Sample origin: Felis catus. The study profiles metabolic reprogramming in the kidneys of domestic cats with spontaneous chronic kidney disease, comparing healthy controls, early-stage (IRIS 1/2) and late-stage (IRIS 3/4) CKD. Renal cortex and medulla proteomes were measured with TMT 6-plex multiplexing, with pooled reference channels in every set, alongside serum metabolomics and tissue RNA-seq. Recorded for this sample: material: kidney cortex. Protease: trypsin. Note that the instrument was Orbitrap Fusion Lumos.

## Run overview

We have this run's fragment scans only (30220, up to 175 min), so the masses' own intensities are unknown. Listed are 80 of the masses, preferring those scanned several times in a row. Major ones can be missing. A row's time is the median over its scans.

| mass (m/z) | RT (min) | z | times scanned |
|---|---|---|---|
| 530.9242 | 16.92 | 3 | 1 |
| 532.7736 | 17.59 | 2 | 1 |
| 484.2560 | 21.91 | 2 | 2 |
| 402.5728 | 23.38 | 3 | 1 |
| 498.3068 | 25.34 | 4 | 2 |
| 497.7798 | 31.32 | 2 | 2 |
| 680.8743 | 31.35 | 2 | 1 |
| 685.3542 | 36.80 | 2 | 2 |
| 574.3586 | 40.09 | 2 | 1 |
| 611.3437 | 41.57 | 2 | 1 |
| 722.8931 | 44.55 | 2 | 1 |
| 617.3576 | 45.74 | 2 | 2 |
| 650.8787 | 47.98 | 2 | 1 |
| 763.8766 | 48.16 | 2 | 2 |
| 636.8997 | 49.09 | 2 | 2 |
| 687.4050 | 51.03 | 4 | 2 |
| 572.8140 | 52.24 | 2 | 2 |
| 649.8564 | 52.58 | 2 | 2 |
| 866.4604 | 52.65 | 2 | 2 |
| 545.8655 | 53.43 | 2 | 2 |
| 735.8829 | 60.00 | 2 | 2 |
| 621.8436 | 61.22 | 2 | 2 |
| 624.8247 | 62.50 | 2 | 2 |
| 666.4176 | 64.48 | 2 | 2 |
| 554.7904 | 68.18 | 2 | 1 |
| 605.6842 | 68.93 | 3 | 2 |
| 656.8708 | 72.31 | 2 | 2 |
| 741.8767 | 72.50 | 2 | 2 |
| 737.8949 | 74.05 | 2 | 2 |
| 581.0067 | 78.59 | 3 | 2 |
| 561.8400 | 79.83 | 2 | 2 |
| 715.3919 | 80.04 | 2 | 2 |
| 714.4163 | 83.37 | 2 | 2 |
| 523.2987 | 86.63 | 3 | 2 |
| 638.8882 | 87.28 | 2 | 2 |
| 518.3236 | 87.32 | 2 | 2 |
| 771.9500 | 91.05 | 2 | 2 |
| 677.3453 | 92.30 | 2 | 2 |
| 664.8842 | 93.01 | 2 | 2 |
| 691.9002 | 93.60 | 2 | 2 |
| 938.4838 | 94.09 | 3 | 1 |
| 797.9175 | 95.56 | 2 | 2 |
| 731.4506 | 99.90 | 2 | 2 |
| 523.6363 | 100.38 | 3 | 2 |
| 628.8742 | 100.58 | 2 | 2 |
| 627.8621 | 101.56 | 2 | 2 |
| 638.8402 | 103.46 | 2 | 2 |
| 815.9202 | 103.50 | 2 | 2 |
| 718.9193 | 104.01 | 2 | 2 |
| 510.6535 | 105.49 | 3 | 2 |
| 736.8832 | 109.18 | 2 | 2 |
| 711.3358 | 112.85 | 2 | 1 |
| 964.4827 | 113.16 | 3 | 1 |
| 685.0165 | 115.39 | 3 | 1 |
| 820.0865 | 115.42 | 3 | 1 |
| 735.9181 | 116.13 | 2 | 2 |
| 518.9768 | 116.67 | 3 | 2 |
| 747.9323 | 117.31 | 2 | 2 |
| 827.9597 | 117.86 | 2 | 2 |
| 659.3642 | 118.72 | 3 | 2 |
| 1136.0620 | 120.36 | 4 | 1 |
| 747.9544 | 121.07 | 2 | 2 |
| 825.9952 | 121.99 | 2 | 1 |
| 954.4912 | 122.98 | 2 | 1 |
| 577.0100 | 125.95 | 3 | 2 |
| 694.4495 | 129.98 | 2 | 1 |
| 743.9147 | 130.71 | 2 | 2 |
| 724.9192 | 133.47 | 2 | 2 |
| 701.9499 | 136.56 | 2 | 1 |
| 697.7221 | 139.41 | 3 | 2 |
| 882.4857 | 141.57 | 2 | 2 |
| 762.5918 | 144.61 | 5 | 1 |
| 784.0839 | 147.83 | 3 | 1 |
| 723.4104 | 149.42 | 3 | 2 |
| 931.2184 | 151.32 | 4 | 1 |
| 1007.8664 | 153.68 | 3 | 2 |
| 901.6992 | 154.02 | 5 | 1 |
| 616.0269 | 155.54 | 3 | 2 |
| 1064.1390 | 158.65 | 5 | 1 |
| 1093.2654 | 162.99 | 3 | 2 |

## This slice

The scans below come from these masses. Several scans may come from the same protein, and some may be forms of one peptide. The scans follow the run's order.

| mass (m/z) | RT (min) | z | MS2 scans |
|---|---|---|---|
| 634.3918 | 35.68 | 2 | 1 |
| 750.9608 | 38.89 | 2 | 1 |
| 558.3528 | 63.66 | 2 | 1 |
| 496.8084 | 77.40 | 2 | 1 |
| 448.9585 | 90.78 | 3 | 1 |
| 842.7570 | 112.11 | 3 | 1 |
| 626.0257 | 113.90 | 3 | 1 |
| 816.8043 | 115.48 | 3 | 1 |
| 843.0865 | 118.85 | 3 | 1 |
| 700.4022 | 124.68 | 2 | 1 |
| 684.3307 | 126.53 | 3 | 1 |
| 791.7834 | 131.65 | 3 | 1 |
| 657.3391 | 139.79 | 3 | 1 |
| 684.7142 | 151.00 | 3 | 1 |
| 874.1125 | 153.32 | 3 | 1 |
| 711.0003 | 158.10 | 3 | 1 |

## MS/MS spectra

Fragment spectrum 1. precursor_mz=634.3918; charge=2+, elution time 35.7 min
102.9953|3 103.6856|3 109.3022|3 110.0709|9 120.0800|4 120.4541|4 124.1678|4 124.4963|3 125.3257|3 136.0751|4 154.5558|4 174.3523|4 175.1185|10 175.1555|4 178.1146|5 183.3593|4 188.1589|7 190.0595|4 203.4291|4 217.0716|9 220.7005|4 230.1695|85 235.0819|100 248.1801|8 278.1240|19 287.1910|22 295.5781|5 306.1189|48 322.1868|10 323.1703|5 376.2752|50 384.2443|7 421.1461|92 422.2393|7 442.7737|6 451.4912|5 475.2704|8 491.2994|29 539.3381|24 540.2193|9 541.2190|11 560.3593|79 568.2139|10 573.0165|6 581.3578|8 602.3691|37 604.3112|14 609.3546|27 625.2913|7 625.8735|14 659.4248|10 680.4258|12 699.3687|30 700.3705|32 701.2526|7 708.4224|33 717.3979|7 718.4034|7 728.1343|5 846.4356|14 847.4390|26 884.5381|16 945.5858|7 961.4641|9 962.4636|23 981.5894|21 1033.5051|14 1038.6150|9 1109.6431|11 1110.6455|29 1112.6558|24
Proposed sequence: [TMT6plex]-GPPQVPSK[TMT6plex] (very strong, 98%)
From: Exocyst complex component 8 (EXOC8, A0ABI7XLJ6)
Assignments: tag ion at 230.1695; b1 at 287.1910; internal PPQ at 323.1703; y1 at 376.2752; b2 at 384.2443; internal PPQV at 422.2393; y6++ at 442.7737; y7++ at 491.2994; y3 at 560.3593; a4 at 581.3578; b4 at 609.3546; precursor-NH3++ at 625.8735; y4 at 659.4248; a5 at 680.4258; b5 at 708.4224; y6 at 884.5381; y7 at 981.5894

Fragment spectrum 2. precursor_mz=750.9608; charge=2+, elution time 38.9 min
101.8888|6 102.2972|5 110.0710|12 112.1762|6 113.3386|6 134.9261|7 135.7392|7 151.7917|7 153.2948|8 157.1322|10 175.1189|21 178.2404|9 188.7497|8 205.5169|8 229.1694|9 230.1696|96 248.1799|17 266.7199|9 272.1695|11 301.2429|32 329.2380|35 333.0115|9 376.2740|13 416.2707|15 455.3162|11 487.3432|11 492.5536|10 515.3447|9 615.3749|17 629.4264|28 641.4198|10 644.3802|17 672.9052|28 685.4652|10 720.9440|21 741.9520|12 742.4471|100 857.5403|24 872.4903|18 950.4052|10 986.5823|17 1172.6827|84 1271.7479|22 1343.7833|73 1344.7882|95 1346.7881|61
Proposed sequence: [TMT6plex]-VSVEVEK[TMT6plex]PR (very strong, 99%)
From: Carbohydrate kinase PfkB domain-containing protein (KHK, A0ABI7XFM4)
Assignments: y1 at 175.1189; tag ion at 230.1696; y2 at 272.1695; a1 at 301.2429; b1 at 329.2380; b2 at 416.2707; internal K[TMT6plex]P at 455.3162; a3 at 487.3432; b7++ at 615.3749; y3 at 629.4264; b4 at 644.3802; precursor-H2O++ at 741.9520; precursor-NH3++ at 742.4471; y5 at 857.5403; b6 at 872.4903; y6 at 986.5823; y8 at 1172.6827

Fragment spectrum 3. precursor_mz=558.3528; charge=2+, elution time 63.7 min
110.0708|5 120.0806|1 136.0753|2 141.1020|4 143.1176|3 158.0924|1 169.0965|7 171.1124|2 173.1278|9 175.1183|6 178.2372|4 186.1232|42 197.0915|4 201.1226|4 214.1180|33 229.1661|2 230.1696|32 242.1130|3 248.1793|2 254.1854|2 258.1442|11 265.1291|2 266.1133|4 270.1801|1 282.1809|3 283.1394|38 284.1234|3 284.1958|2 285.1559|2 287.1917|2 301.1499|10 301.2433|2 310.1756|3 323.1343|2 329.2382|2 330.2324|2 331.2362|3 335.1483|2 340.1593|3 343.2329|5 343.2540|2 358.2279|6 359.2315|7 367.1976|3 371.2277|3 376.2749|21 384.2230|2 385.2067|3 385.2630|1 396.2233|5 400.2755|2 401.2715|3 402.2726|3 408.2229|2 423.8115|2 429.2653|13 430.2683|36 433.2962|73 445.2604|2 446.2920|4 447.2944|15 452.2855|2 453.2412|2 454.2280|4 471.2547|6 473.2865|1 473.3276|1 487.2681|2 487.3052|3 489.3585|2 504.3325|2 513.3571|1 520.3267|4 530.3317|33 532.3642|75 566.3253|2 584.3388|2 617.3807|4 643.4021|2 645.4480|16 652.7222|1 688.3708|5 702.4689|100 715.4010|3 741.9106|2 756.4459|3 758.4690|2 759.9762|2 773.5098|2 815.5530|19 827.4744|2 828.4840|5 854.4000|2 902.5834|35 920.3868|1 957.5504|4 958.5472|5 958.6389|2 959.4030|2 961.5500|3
Proposed sequence: NVSIGIVGK[TMT6plex] (very strong, 99%)
From: Proteasome subunit alpha type-1 (PSMA1, A0ABI7YPY2)
Assignments: internal IG-CO at 143.1176; internal IG at 171.1124; internal SI-CO at 173.1278; a2 at 186.1232; b2-NH3 at 197.0915; internal SI at 201.1226; b2 at 214.1180; tag ion at 230.1696; internal SIG at 258.1442; internal GIV at 270.1801; b3-H2O at 283.1394; b3-NH3 at 284.1234; internal IGI at 284.1958; b3 at 301.1499; internal SIGI at 371.2277; y1 at 376.2749; b4-H2O at 396.2233; y2 at 433.2962; b5-H2O at 453.2412; b5-NH3 at 454.2280; b5 at 471.2547; y3 at 532.3642; b6-H2O at 566.3253; b6 at 584.3388; y4 at 645.4480; y5 at 702.4689; y6 at 815.5530; y7 at 902.5834

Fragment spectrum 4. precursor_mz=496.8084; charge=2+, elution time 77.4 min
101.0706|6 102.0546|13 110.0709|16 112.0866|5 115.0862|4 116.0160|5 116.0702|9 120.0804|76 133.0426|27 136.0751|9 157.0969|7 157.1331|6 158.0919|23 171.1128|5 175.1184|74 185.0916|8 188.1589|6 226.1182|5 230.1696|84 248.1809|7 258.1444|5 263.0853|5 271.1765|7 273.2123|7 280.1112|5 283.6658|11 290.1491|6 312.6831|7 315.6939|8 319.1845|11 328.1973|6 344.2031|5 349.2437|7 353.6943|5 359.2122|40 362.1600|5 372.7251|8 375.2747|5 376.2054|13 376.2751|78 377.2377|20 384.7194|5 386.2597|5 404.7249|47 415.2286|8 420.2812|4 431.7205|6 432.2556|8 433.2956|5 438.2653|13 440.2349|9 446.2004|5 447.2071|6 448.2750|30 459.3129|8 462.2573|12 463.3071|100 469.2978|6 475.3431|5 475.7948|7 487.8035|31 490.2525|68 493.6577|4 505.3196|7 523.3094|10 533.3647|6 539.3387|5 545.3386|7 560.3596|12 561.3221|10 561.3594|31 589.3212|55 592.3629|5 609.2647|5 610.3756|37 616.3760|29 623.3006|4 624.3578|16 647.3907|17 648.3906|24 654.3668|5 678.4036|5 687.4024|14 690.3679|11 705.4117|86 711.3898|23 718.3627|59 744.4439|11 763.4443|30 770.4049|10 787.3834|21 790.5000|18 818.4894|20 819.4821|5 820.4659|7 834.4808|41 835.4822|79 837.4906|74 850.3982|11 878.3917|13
Proposed sequence: [TMT6plex]-FAISGIR (very strong, 99%)
From: Phosphoglucomutase 2 (PGM2, A0ABI7YVM4)
Assignments: imm(R-NH3) at 112.0866; imm(F) at 120.0804; y1-NH3 at 158.0919; y1 at 175.1184; tag ion at 230.1696; internal ISG at 258.1444; y2-NH3 at 271.1765; y3-NH3 at 328.1973; a1 at 349.2437; b1 at 377.2377; y4-NH3 at 415.2286; a2 at 420.2812; y4 at 432.2556; b2 at 448.2750; precursor-H2O++ at 487.8035; a3 at 533.3647; y5 at 545.3386; b3 at 561.3594; y6 at 616.3760; b4 at 648.3906; b5-H2O at 687.4024; b5 at 705.4117; a6 at 790.5000; b6 at 818.4894

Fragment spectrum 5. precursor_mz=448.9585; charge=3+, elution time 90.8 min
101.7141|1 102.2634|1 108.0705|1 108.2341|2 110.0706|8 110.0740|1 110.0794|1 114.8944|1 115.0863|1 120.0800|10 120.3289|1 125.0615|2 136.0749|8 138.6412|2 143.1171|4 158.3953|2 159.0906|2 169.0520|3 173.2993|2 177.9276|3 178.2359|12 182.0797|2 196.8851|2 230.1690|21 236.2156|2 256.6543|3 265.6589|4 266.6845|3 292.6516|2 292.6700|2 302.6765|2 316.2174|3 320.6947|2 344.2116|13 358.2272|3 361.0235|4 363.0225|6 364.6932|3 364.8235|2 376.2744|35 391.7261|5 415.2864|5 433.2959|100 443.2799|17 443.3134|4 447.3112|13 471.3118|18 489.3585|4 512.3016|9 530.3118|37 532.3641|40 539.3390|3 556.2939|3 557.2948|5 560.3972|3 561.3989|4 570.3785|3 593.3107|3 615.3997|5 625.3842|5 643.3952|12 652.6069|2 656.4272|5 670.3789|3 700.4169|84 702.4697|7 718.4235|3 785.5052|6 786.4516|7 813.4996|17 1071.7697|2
Relative to scan 3, the neutral mass is about 229.16 Da heavier. Recurring here: scan 3's y1, y2, y3 and y5. Moved by the same mass: scan 3's b2 to 443.2799, b3 to 530.3118, b5 to 700.4169, b6 to 813.4996.
Proposed sequence: [TMT6plex]-NVSIGIVGK[TMT6plex] (very strong, 99%)
From: Proteasome subunit alpha type-1 (PSMA1, A0ABI7YPY2)
Assignments: tag ion at 230.1690; y3++ at 266.6845; a1 at 316.2174; b1 at 344.2116; y1 at 376.2744; a2 at 415.2864; y2 at 433.2959; b2 at 443.2799; b3-H2O at 512.3016; b3 at 530.3118; y3 at 532.3641; a4 at 615.3997; b4-H2O at 625.3842; b4 at 643.3952; b5 at 700.4169; y5 at 702.4697; a6 at 785.5052; b6 at 813.4996

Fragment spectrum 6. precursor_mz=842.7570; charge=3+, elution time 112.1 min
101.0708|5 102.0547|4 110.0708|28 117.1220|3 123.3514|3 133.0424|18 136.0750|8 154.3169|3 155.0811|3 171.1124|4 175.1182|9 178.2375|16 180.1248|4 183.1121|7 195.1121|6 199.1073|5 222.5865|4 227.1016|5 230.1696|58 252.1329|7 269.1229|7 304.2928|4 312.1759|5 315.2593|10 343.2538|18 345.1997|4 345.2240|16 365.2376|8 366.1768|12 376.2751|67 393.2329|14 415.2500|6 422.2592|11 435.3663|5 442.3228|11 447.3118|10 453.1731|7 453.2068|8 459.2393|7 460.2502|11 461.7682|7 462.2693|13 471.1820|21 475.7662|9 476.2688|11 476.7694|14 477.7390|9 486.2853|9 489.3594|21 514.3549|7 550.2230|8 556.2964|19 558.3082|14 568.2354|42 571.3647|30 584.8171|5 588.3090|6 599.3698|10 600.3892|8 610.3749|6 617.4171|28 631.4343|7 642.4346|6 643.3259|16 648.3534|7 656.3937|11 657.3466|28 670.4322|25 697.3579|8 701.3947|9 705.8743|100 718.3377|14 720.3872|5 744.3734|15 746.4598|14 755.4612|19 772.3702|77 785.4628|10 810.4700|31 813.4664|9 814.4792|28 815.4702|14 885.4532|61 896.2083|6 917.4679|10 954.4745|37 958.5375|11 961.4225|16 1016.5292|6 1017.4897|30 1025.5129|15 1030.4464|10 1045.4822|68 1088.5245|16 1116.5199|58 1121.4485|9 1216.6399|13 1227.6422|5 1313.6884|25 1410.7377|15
Proposed sequence: [TMT6plex]-YYSELC[Carbamidomethyl]APPGNSDPEQLK[TMT6plex] (very strong, 99%)
From: Phosphoglucomutase 2 (PGM2, A0ABI7YVM4)
Assignments: imm(Q) at 101.0708; imm(E) at 102.0547; imm(C(cam)) at 133.0424; imm(Y) at 136.0750; internal PG at 155.0811; internal PP at 195.1121; internal PE-CO at 199.1073; internal PE at 227.1016; tag ion at 230.1696; internal PPG at 252.1329; internal PGN at 269.1229; a1 at 365.2376; internal PPGN at 366.1768; y1 at 376.2751; b1 at 393.2329; y5++ at 422.2592; internal PPGNS at 453.2068; internal PGNSD at 471.1820; y2 at 489.3594; b2 at 556.2964; internal PPGNSD at 568.2354; y3-NH3 at 600.3892; y3 at 617.4171; b3 at 643.3259; y10++ at 657.3466; y11-NH3++ at 697.3579; y11++ at 705.8743; a4 at 744.3734; y4 at 746.4598; b4 at 772.3702; b5 at 885.4532; y6 at 958.5375; a6 at 1017.4897; b6 at 1045.4822; a7 at 1088.5245; b7 at 1116.5199; y9 at 1216.6399; y10 at 1313.6884; y11 at 1410.7377

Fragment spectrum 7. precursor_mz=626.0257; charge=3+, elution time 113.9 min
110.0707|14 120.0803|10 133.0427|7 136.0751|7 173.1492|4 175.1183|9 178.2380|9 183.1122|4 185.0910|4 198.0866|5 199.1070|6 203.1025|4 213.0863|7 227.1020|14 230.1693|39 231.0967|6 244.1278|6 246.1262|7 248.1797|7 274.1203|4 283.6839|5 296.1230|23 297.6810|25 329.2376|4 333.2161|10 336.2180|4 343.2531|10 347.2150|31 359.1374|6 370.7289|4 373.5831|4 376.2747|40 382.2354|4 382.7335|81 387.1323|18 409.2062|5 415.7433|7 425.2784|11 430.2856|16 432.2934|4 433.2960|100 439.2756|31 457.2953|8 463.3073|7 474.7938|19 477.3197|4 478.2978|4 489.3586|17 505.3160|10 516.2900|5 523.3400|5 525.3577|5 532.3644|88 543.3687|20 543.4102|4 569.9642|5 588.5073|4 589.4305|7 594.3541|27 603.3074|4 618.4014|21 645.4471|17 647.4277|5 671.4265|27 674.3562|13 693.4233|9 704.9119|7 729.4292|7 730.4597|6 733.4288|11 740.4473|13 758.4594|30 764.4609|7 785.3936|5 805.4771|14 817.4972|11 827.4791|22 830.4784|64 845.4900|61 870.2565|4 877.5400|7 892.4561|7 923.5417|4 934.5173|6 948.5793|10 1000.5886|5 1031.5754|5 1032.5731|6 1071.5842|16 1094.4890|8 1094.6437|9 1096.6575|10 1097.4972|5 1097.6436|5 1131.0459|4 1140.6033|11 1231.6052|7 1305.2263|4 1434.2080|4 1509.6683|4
Proposed sequence: [TMT6plex]-LSIQSSPEC[Carbamidomethyl]IVGK[TMT6plex] (very strong, 99%)
From: Transglutaminase-like domain-containing protein (F13A1, A0ABI7ZRT8)
Assignments: imm(C(cam)) at 133.0427; tag ion at 230.1693; b1 at 343.2531; y1 at 376.2747; internal PEC[Carbamidomethyl] at 387.1323; b2 at 430.2856; y2 at 433.2960; y7++ at 516.2900; b3-H2O at 525.3577; y3 at 532.3644; b3 at 543.3687; y4 at 645.4471; b4 at 671.4265; a5 at 730.4597; b5-H2O at 740.4473; b5 at 758.4594; y5 at 805.4771; a6 at 817.4972; b6-H2O at 827.4791; b6 at 845.4900; y6 at 934.5173; y7 at 1031.5754; y7 isotope at 1032.5731; b8 at 1071.5842; b9 at 1231.6052
Looks chimeric with: [TMT6plex]-LNHVAIAVPDLEK[TMT6plex] (3+, m/z 626.38): b2 at 457.2953; y2 at 505.3160; b3 at 594.3541; y3 at 618.4014; b4 at 693.4233; y4 at 733.4288; b5 at 764.4609; y5 at 830.4784; b6 at 877.5400; b7 at 948.5793; y7 at 1000.5886

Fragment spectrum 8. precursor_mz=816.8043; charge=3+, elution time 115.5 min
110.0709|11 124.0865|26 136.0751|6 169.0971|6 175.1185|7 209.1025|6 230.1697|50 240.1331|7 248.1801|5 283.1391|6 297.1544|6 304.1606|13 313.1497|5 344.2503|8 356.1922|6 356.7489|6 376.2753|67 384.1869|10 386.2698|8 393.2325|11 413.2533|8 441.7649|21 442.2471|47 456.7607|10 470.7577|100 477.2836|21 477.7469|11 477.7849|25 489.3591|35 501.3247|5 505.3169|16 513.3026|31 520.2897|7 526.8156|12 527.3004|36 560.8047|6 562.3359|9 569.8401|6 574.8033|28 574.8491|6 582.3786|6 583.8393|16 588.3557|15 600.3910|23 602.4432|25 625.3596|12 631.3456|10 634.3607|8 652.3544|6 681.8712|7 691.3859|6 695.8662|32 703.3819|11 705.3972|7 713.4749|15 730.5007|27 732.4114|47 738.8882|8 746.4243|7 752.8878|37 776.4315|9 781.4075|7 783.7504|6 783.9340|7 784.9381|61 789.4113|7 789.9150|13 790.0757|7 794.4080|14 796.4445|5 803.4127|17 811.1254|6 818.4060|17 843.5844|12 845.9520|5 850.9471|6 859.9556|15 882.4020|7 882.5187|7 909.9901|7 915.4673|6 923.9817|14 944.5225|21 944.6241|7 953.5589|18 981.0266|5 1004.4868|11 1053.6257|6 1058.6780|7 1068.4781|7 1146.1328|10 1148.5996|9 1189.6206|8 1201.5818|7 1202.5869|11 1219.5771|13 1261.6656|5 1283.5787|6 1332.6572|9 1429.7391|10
Proposed sequence: [TMT6plex]-RPPGGPGGGGELENTLQLIK[TMT6plex] (very strong, 99%)
From: Olfactomedin like 3 (OLFML3, A0ABI8ADT0)
Assignments: tag ion at 230.1697; y1 at 376.2753; b1 at 386.2698; y2 at 489.3591; b11++ at 574.8033; y3 at 602.4432; b12++ at 631.3456; b13++ at 695.8662; y4-NH3 at 713.4749; y4 at 730.5007; b14++ at 752.8878; b15-H2O++ at 794.4080; b15++ at 803.4127; precursor-NH3+++ at 811.1254; y5 at 843.5844; b16-H2O++ at 850.9471; b16++ at 859.9556; b17-NH3++ at 915.4673; b17++ at 923.9817; b9-H2O at 944.5225; y6 at 944.6241; y7 at 1058.6780; b11 at 1148.5996
Looks chimeric with: [TMT6plex]-LASVPAGGAVAVSAAPGSAAPAAGSTPAAAEEK[TMT6plex] (4+, m/z 816.45): b3 at 501.3247; y2 at 505.3169; b4 at 600.3910; y3 at 634.3607; y4 at 705.3972; y5 at 776.4315; b8 at 882.5187; b9 at 953.5589; y10 at 1189.6206

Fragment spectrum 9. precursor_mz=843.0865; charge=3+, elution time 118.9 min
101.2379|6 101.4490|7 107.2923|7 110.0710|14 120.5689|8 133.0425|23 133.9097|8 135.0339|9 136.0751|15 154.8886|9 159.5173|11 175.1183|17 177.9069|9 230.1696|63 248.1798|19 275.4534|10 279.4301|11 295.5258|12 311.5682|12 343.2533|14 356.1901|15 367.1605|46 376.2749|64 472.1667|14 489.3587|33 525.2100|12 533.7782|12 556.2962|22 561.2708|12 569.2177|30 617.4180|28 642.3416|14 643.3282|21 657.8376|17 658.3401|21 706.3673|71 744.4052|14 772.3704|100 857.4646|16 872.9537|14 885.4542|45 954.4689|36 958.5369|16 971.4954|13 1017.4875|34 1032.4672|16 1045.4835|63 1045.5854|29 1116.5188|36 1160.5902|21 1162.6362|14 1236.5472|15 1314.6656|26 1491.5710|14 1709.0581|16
Against scan 6, this peptide measures about 0.99 Da heavier. Recurring here: that scan's b4, b5, b6, b7, y1, y2, y3 and y6. Shifted by that mass, divided by the ion's charge: that scan's y10 to 1314.6656, y10++ to 657.8376, y11++ to 706.3673.
Proposed sequence: [TMT6plex]-YYSELC[Carbamidomethyl]APPGN[Deamidated]SDPEQLK[TMT6plex] (strong, 95%)
From: Phosphoglucomutase 2 (PGM2, A0ABI7YVM4)
Assignments: imm(C(cam)) at 133.0425; imm(Y) at 136.0751; tag ion at 230.1696; internal PPGN[Deamidated] at 367.1605; y1 at 376.2749; internal PGN[Deamidated]SD at 472.1667; y2 at 489.3587; b2 at 556.2962; internal PPGN[Deamidated]SD at 569.2177; y3 at 617.4180; b3 at 643.3282; y10++ at 657.8376; y10++ isotope at 658.3401; y11++ at 706.3673; b4 at 772.3704; a5 at 857.4646; b5 at 885.4542; y6 at 958.5369; a6 at 1017.4875; b6 at 1045.4835; b7 at 1116.5188; y8 at 1160.5902; y10 at 1314.6656

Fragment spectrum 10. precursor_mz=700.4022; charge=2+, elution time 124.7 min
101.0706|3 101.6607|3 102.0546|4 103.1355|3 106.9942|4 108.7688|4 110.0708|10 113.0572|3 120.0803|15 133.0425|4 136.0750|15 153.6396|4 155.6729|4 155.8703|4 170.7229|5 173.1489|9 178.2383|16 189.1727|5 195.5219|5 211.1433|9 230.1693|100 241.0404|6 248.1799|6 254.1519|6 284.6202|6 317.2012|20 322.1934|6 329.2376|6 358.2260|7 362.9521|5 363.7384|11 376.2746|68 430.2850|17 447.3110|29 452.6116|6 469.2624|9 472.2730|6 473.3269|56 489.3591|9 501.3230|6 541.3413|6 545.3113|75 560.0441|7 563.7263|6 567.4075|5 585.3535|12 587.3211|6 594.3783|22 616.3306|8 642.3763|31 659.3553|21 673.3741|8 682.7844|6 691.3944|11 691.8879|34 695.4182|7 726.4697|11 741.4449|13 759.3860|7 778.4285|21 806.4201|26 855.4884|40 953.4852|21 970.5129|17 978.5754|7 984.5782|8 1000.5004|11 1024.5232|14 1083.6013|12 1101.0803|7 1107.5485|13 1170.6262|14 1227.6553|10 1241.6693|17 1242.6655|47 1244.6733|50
Proposed sequence: [TMT6plex]-SLDNFFAK[TMT6plex] (very strong, 99%)
From: CDV3 homolog (CDV3, A0ABI8A2U5)
Assignments: imm(F) at 120.0803; tag ion at 230.1693; b1 at 317.2012; y1 at 376.2746; b2 at 430.2850; y2 at 447.3110; b3 at 545.3113; y3 at 594.3783; b4 at 659.3553; precursor-H2O++ at 691.3944; precursor-NH3++ at 691.8879; y4 at 741.4449; a5 at 778.4285; b5 at 806.4201; y5 at 855.4884; b6 at 953.4852; y6 at 970.5129; b7 at 1024.5232; y7 at 1083.6013

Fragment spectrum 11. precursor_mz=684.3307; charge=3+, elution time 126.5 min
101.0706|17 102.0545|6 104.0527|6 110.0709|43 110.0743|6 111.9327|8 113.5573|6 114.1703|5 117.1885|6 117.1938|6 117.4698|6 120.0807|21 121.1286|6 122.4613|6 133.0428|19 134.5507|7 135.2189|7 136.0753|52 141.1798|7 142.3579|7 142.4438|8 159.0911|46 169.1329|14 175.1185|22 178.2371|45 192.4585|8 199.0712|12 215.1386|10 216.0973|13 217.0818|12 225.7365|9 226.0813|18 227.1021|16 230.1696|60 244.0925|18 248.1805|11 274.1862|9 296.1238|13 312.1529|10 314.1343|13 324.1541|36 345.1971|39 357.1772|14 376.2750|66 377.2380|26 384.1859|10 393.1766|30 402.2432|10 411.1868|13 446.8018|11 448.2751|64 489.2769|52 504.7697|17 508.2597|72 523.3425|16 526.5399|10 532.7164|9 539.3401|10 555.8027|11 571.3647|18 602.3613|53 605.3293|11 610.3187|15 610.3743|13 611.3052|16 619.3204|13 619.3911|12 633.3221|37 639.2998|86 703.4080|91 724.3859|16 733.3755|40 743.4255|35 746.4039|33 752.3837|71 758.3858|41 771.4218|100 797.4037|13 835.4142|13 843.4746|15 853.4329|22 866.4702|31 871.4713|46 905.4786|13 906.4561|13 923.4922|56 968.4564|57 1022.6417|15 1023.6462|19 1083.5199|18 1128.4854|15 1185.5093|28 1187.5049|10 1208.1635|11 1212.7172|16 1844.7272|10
Proposed sequence: [TMT6plex]-YDMLTDC[Carbamidomethyl]GYTISQVR (very strong, 98%)
From: Olfactomedin like 3 (OLFML3, A0ABI8ADT0)
Assignments: imm(Q) at 101.0706; imm(M) at 104.0527; imm(C(cam)) at 133.0428; imm(Y) at 136.0753; y1 at 175.1185; tag ion at 230.1696; y2 at 274.1862; y3 at 402.2432; y4 at 489.2769; b2 at 508.2597; y5 at 602.3613; a3 at 611.3052; b3 at 639.2998; y6 at 703.4080; a4 at 724.3859; b4 at 752.3837; b5-H2O at 835.4142; b5 at 853.4329; y7 at 866.4702; y8-H2O at 905.4786; y8 at 923.4922; b6 at 968.4564; y9 at 1083.5199; b7 at 1128.4854; b8 at 1185.5093

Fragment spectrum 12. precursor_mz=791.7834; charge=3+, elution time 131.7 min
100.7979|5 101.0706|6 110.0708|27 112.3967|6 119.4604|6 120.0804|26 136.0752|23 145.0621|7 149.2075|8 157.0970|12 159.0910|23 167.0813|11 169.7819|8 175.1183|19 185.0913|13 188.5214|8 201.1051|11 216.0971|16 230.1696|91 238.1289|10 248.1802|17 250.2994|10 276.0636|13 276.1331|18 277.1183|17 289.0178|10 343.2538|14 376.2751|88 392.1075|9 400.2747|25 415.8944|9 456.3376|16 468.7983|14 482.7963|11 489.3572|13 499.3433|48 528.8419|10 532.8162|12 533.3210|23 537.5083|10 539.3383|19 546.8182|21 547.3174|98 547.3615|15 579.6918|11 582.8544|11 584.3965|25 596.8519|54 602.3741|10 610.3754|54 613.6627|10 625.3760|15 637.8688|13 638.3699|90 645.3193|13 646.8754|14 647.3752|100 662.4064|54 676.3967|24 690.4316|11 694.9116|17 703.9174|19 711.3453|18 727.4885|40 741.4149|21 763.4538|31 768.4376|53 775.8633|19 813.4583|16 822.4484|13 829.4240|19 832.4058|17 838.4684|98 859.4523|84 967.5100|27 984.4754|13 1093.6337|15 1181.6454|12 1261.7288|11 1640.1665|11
Proposed sequence: [TMT6plex]-K[TMT6plex]ETFEVTLEPMSFK[TMT6plex] (very strong, 99%)
From: Transglutaminase-like domain-containing protein (F13A1, A0ABI7ZRT8)
Assignments: imm(F) at 120.0804; tag ion at 230.1696; internal FE at 277.1183; y1 at 376.2751; b4++ at 482.7963; b5++ at 547.3174; b6++ at 596.8519; y3 at 610.3754; b7-H2O++ at 638.3699; b7++ at 647.3752; b8-H2O++ at 694.9116; b8++ at 703.9174; y4 at 741.4149; b9++ at 768.4376; y5 at 838.4684; y6 at 967.5100; b5 at 1093.6337; y8 at 1181.6454

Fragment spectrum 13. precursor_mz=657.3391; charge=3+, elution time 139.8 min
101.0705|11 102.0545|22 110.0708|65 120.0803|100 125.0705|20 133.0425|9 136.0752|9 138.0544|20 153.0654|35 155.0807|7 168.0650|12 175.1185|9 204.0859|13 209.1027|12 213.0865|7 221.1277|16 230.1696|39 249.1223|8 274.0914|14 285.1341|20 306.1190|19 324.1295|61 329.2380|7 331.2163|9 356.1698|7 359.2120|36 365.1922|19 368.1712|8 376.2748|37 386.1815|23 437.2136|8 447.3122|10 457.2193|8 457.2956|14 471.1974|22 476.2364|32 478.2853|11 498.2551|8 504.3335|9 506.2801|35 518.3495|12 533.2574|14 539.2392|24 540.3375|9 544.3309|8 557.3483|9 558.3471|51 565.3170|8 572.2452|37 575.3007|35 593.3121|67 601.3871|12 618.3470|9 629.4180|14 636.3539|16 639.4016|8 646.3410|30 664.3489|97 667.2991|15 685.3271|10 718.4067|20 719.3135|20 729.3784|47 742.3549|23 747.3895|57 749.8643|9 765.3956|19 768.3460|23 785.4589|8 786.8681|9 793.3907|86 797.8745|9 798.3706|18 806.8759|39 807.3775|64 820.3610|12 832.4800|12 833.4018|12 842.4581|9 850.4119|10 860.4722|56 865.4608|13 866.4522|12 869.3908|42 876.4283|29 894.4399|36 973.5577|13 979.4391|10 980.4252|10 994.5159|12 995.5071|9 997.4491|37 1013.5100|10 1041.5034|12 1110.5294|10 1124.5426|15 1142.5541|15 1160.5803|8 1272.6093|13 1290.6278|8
Proposed sequence: [TMT6plex]-MN[Deamidated]GLTIIQTTQGFC[Carbamidomethyl]R (very strong, 98%)
From: Phosphoglucomutase 2 (PGM2, A0ABI7YVM4)
Assignments: imm(Q) at 101.0705; imm(F) at 120.0803; imm(C(cam)) at 133.0425; y1 at 175.1185; tag ion at 230.1696; b2 at 476.2364; b3 at 533.2574; y4 at 539.2392; a4 at 618.3470; b4 at 646.3410; y5 at 667.2991; b5-H2O at 729.3784; b5 at 747.3895; y6 at 768.3460; a6 at 832.4800; b6-H2O at 842.4581; b6 at 860.4722; y7 at 869.3908; b7 at 973.5577; y8-H2O at 979.4391; y8-NH3 at 980.4252; y8 at 997.4491; y9 at 1110.5294

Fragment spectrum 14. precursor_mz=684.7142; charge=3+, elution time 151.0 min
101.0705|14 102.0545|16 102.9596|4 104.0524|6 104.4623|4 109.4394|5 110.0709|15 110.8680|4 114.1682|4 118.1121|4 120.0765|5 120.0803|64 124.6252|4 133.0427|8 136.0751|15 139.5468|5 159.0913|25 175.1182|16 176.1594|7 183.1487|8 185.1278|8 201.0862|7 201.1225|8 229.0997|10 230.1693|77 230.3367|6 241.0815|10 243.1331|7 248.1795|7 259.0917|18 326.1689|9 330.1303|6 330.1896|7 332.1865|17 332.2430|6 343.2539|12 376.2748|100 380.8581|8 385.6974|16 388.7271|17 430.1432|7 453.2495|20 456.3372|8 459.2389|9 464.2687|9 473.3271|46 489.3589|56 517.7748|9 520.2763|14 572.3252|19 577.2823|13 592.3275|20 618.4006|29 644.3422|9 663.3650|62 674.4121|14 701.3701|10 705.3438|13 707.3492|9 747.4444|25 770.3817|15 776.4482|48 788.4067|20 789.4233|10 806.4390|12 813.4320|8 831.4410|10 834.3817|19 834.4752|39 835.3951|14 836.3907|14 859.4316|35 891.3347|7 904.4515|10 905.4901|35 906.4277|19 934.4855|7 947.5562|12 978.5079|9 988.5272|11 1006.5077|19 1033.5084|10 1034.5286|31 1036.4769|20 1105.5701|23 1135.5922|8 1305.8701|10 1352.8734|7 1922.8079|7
Proposed sequence: [TMT6plex]-AYQALEEALSEEIK[TMT6plex] (very strong, 99%)
From: guanylate kinase (GUK1, A0ABI7ZRL9)
Assignments: imm(Q) at 101.0705; imm(E) at 102.0545; imm(Y) at 136.0751; tag ion at 230.1693; internal EEA at 330.1303; y1 at 376.2748; b2 at 464.2687; y2 at 489.3589; b3 at 592.3275; y3 at 618.4006; b4 at 663.3650; y4 at 747.4444; b5 at 776.4482; y5 at 834.4752; b6 at 905.4901; y6 at 947.5562; b7 at 1034.5286; b8 at 1105.5701

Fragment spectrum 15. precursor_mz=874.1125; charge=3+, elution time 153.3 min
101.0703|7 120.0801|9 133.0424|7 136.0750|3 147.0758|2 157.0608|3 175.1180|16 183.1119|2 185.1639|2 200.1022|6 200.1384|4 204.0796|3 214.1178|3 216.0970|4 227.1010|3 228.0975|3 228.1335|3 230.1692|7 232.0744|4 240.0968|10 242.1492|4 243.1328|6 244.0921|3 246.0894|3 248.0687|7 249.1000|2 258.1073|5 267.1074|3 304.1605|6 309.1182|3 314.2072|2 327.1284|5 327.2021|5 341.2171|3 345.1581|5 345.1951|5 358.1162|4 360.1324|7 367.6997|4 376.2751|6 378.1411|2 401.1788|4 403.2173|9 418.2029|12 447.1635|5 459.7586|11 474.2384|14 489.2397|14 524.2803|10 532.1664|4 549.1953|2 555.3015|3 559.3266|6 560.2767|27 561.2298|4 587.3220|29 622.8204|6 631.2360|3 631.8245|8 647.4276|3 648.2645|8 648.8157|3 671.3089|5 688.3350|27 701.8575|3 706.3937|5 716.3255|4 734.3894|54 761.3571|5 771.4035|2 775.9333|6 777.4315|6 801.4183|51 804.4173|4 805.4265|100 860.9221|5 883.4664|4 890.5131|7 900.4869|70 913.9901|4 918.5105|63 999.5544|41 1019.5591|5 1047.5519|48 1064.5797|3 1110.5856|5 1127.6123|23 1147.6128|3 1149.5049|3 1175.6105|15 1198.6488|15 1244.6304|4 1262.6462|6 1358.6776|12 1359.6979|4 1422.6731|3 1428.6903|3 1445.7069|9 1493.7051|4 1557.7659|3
Proposed sequence: [TMT6plex]-DELFALEQSC[Carbamidomethyl]AQVVLQAANER (very strong, 99%)
From: Fascin (FSCN1, A0ABI7WIB9)
Assignments: imm(Q) at 101.0703; imm(F) at 120.0801; imm(C(cam)) at 133.0424; y1 at 175.1180; internal AQ at 200.1022; internal QV-CO at 200.1384; internal C[Carbamidomethyl]A-CO at 204.0796; internal QS at 216.0970; internal QV at 228.1335; tag ion at 230.1692; internal C[Carbamidomethyl]A at 232.0744; internal EQ-H2O at 240.0968; internal LQ at 242.1492; internal EL at 243.1328; internal NE at 244.0921; internal SC[Carbamidomethyl] at 248.0687; internal EQ at 258.1073; y2 at 304.1605; internal QVV at 327.2021; internal VLQ at 341.2171; b1 at 345.1951; internal C[Carbamidomethyl]AQ at 360.1324; y3-NH3 at 401.1788; y3 at 418.2029; internal QSC[Carbamidomethyl]A at 447.1635; b2 at 474.2384; y4 at 489.2397; y10-H2O++ at 555.3015; a3 at 559.3266; y5 at 560.2767; b3 at 587.3220; y6-NH3 at 671.3089; y6 at 688.3350; a4 at 706.3937; b4 at 734.3894; a5 at 777.4315; y7 at 801.4183; b5 at 805.4265; y8-NH3 at 883.4664; a6 at 890.5131; y8 at 900.4869; b6 at 918.5105; y9 at 999.5544; a7 at 1019.5591; b7 at 1047.5519; y10-NH3 at 1110.5856; y10 at 1127.6123; a8 at 1147.6128; b8 at 1175.6105; y11 at 1198.6488; b9-H2O at 1244.6304; b9 at 1262.6462; y12 at 1358.6776; b10 at 1422.6731; y13-NH3 at 1428.6903; y13 at 1445.7069; b11 at 1493.7051

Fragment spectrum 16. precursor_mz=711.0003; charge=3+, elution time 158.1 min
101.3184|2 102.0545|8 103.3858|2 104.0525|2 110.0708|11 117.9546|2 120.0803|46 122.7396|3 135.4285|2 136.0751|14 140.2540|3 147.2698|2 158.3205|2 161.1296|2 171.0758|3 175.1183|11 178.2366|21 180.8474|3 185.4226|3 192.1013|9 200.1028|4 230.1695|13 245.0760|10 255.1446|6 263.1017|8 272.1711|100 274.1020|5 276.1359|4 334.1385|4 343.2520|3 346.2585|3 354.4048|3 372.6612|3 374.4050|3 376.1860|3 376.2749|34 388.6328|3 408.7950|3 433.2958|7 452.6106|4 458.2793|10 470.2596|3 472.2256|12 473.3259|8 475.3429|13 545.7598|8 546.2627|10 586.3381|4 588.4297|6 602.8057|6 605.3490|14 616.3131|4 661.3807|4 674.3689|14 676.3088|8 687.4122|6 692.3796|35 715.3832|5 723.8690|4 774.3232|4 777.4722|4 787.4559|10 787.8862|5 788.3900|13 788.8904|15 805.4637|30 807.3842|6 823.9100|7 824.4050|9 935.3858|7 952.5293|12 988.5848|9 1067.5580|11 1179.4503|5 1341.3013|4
Proposed sequence: [TMT6plex]-DLFSLFDESGDGTMDPR (very strong, 99%)
From: Lysophosphatidylcholine acyltransferase 1 (LPCAT1, A0ABI7VPJ7)
Assignments: imm(E) at 102.0545; imm(M) at 104.0525; imm(F) at 120.0803; y1 at 175.1183; tag ion at 230.1695; internal DE at 245.0760; y2-NH3 at 255.1446; internal FD at 263.1017; y2 at 272.1711; internal ESG at 274.1020; internal LFD at 376.1860; b2 at 458.2793; b3 at 605.3490; b4-H2O at 674.3689; y6 at 676.3088; b4 at 692.3796; a5 at 777.4722; b5-H2O at 787.4559; b5 at 805.4637; y9 at 935.3858; b6 at 952.5293; b7 at 1067.5580; y11 at 1179.4503

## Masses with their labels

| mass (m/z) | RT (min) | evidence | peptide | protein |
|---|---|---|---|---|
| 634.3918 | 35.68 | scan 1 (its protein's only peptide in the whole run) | [TMT6plex]-GPPQVPSK[TMT6plex] | EXOC8 (rests on one peptide) |
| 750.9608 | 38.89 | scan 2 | [TMT6plex]-VSVEVEK[TMT6plex]PR | KHK |
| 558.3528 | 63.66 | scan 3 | NVSIGIVGK[TMT6plex] | PSMA1 |
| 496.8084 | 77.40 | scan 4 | [TMT6plex]-FAISGIR | PGM2 |
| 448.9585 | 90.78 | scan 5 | [TMT6plex]-NVSIGIVGK[TMT6plex] | PSMA1 |
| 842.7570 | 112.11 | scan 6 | [TMT6plex]-YYSELC[Carbamidomethyl]APPGNSDPEQLK[TMT6plex] | PGM2 |
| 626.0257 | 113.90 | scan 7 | [TMT6plex]-LSIQSSPEC[Carbamidomethyl]IVGK[TMT6plex] | F13A1 |
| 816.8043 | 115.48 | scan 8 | [TMT6plex]-RPPGGPGGGGELENTLQLIK[TMT6plex] | OLFML3 |
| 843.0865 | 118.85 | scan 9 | [TMT6plex]-YYSELC[Carbamidomethyl]APPGN[Deamidated]SDPEQLK[TMT6plex] | PGM2 |
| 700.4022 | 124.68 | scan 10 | [TMT6plex]-SLDNFFAK[TMT6plex] | CDV3 |
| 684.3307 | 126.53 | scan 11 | [TMT6plex]-YDMLTDC[Carbamidomethyl]GYTISQVR | OLFML3 |
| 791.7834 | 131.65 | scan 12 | [TMT6plex]-K[TMT6plex]ETFEVTLEPMSFK[TMT6plex] | F13A1 |
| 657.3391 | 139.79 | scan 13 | [TMT6plex]-MN[Deamidated]GLTIIQTTQGFC[Carbamidomethyl]R | PGM2 |
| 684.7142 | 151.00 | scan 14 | [TMT6plex]-AYQALEEALSEEIK[TMT6plex] | GUK1 |
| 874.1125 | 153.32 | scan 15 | [TMT6plex]-DELFALEQSC[Carbamidomethyl]AQVVLQAANER | FSCN1 |
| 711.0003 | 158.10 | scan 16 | [TMT6plex]-DLFSLFDESGDGTMDPR | LPCAT1 |

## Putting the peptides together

- Scans 4, 6, 9 and 13: 3 peptides of Phosphoglucomutase 2 (PGM2, A0ABI7YVM4). These scans cover residues 73-87, 513-519 and 568-585 of its 612 residues.
- Scans 7 and 12: 2 peptides of Transglutaminase-like domain-containing protein (F13A1, A0ABI7ZRT8). These scans cover residues 145-157 and 571-584 of its 732 residues.
- Scans 8 and 11: 2 peptides of Olfactomedin like 3 (OLFML3, A0ABI8ADT0). These scans cover residues 109-123 and 204-223 of its 386 residues.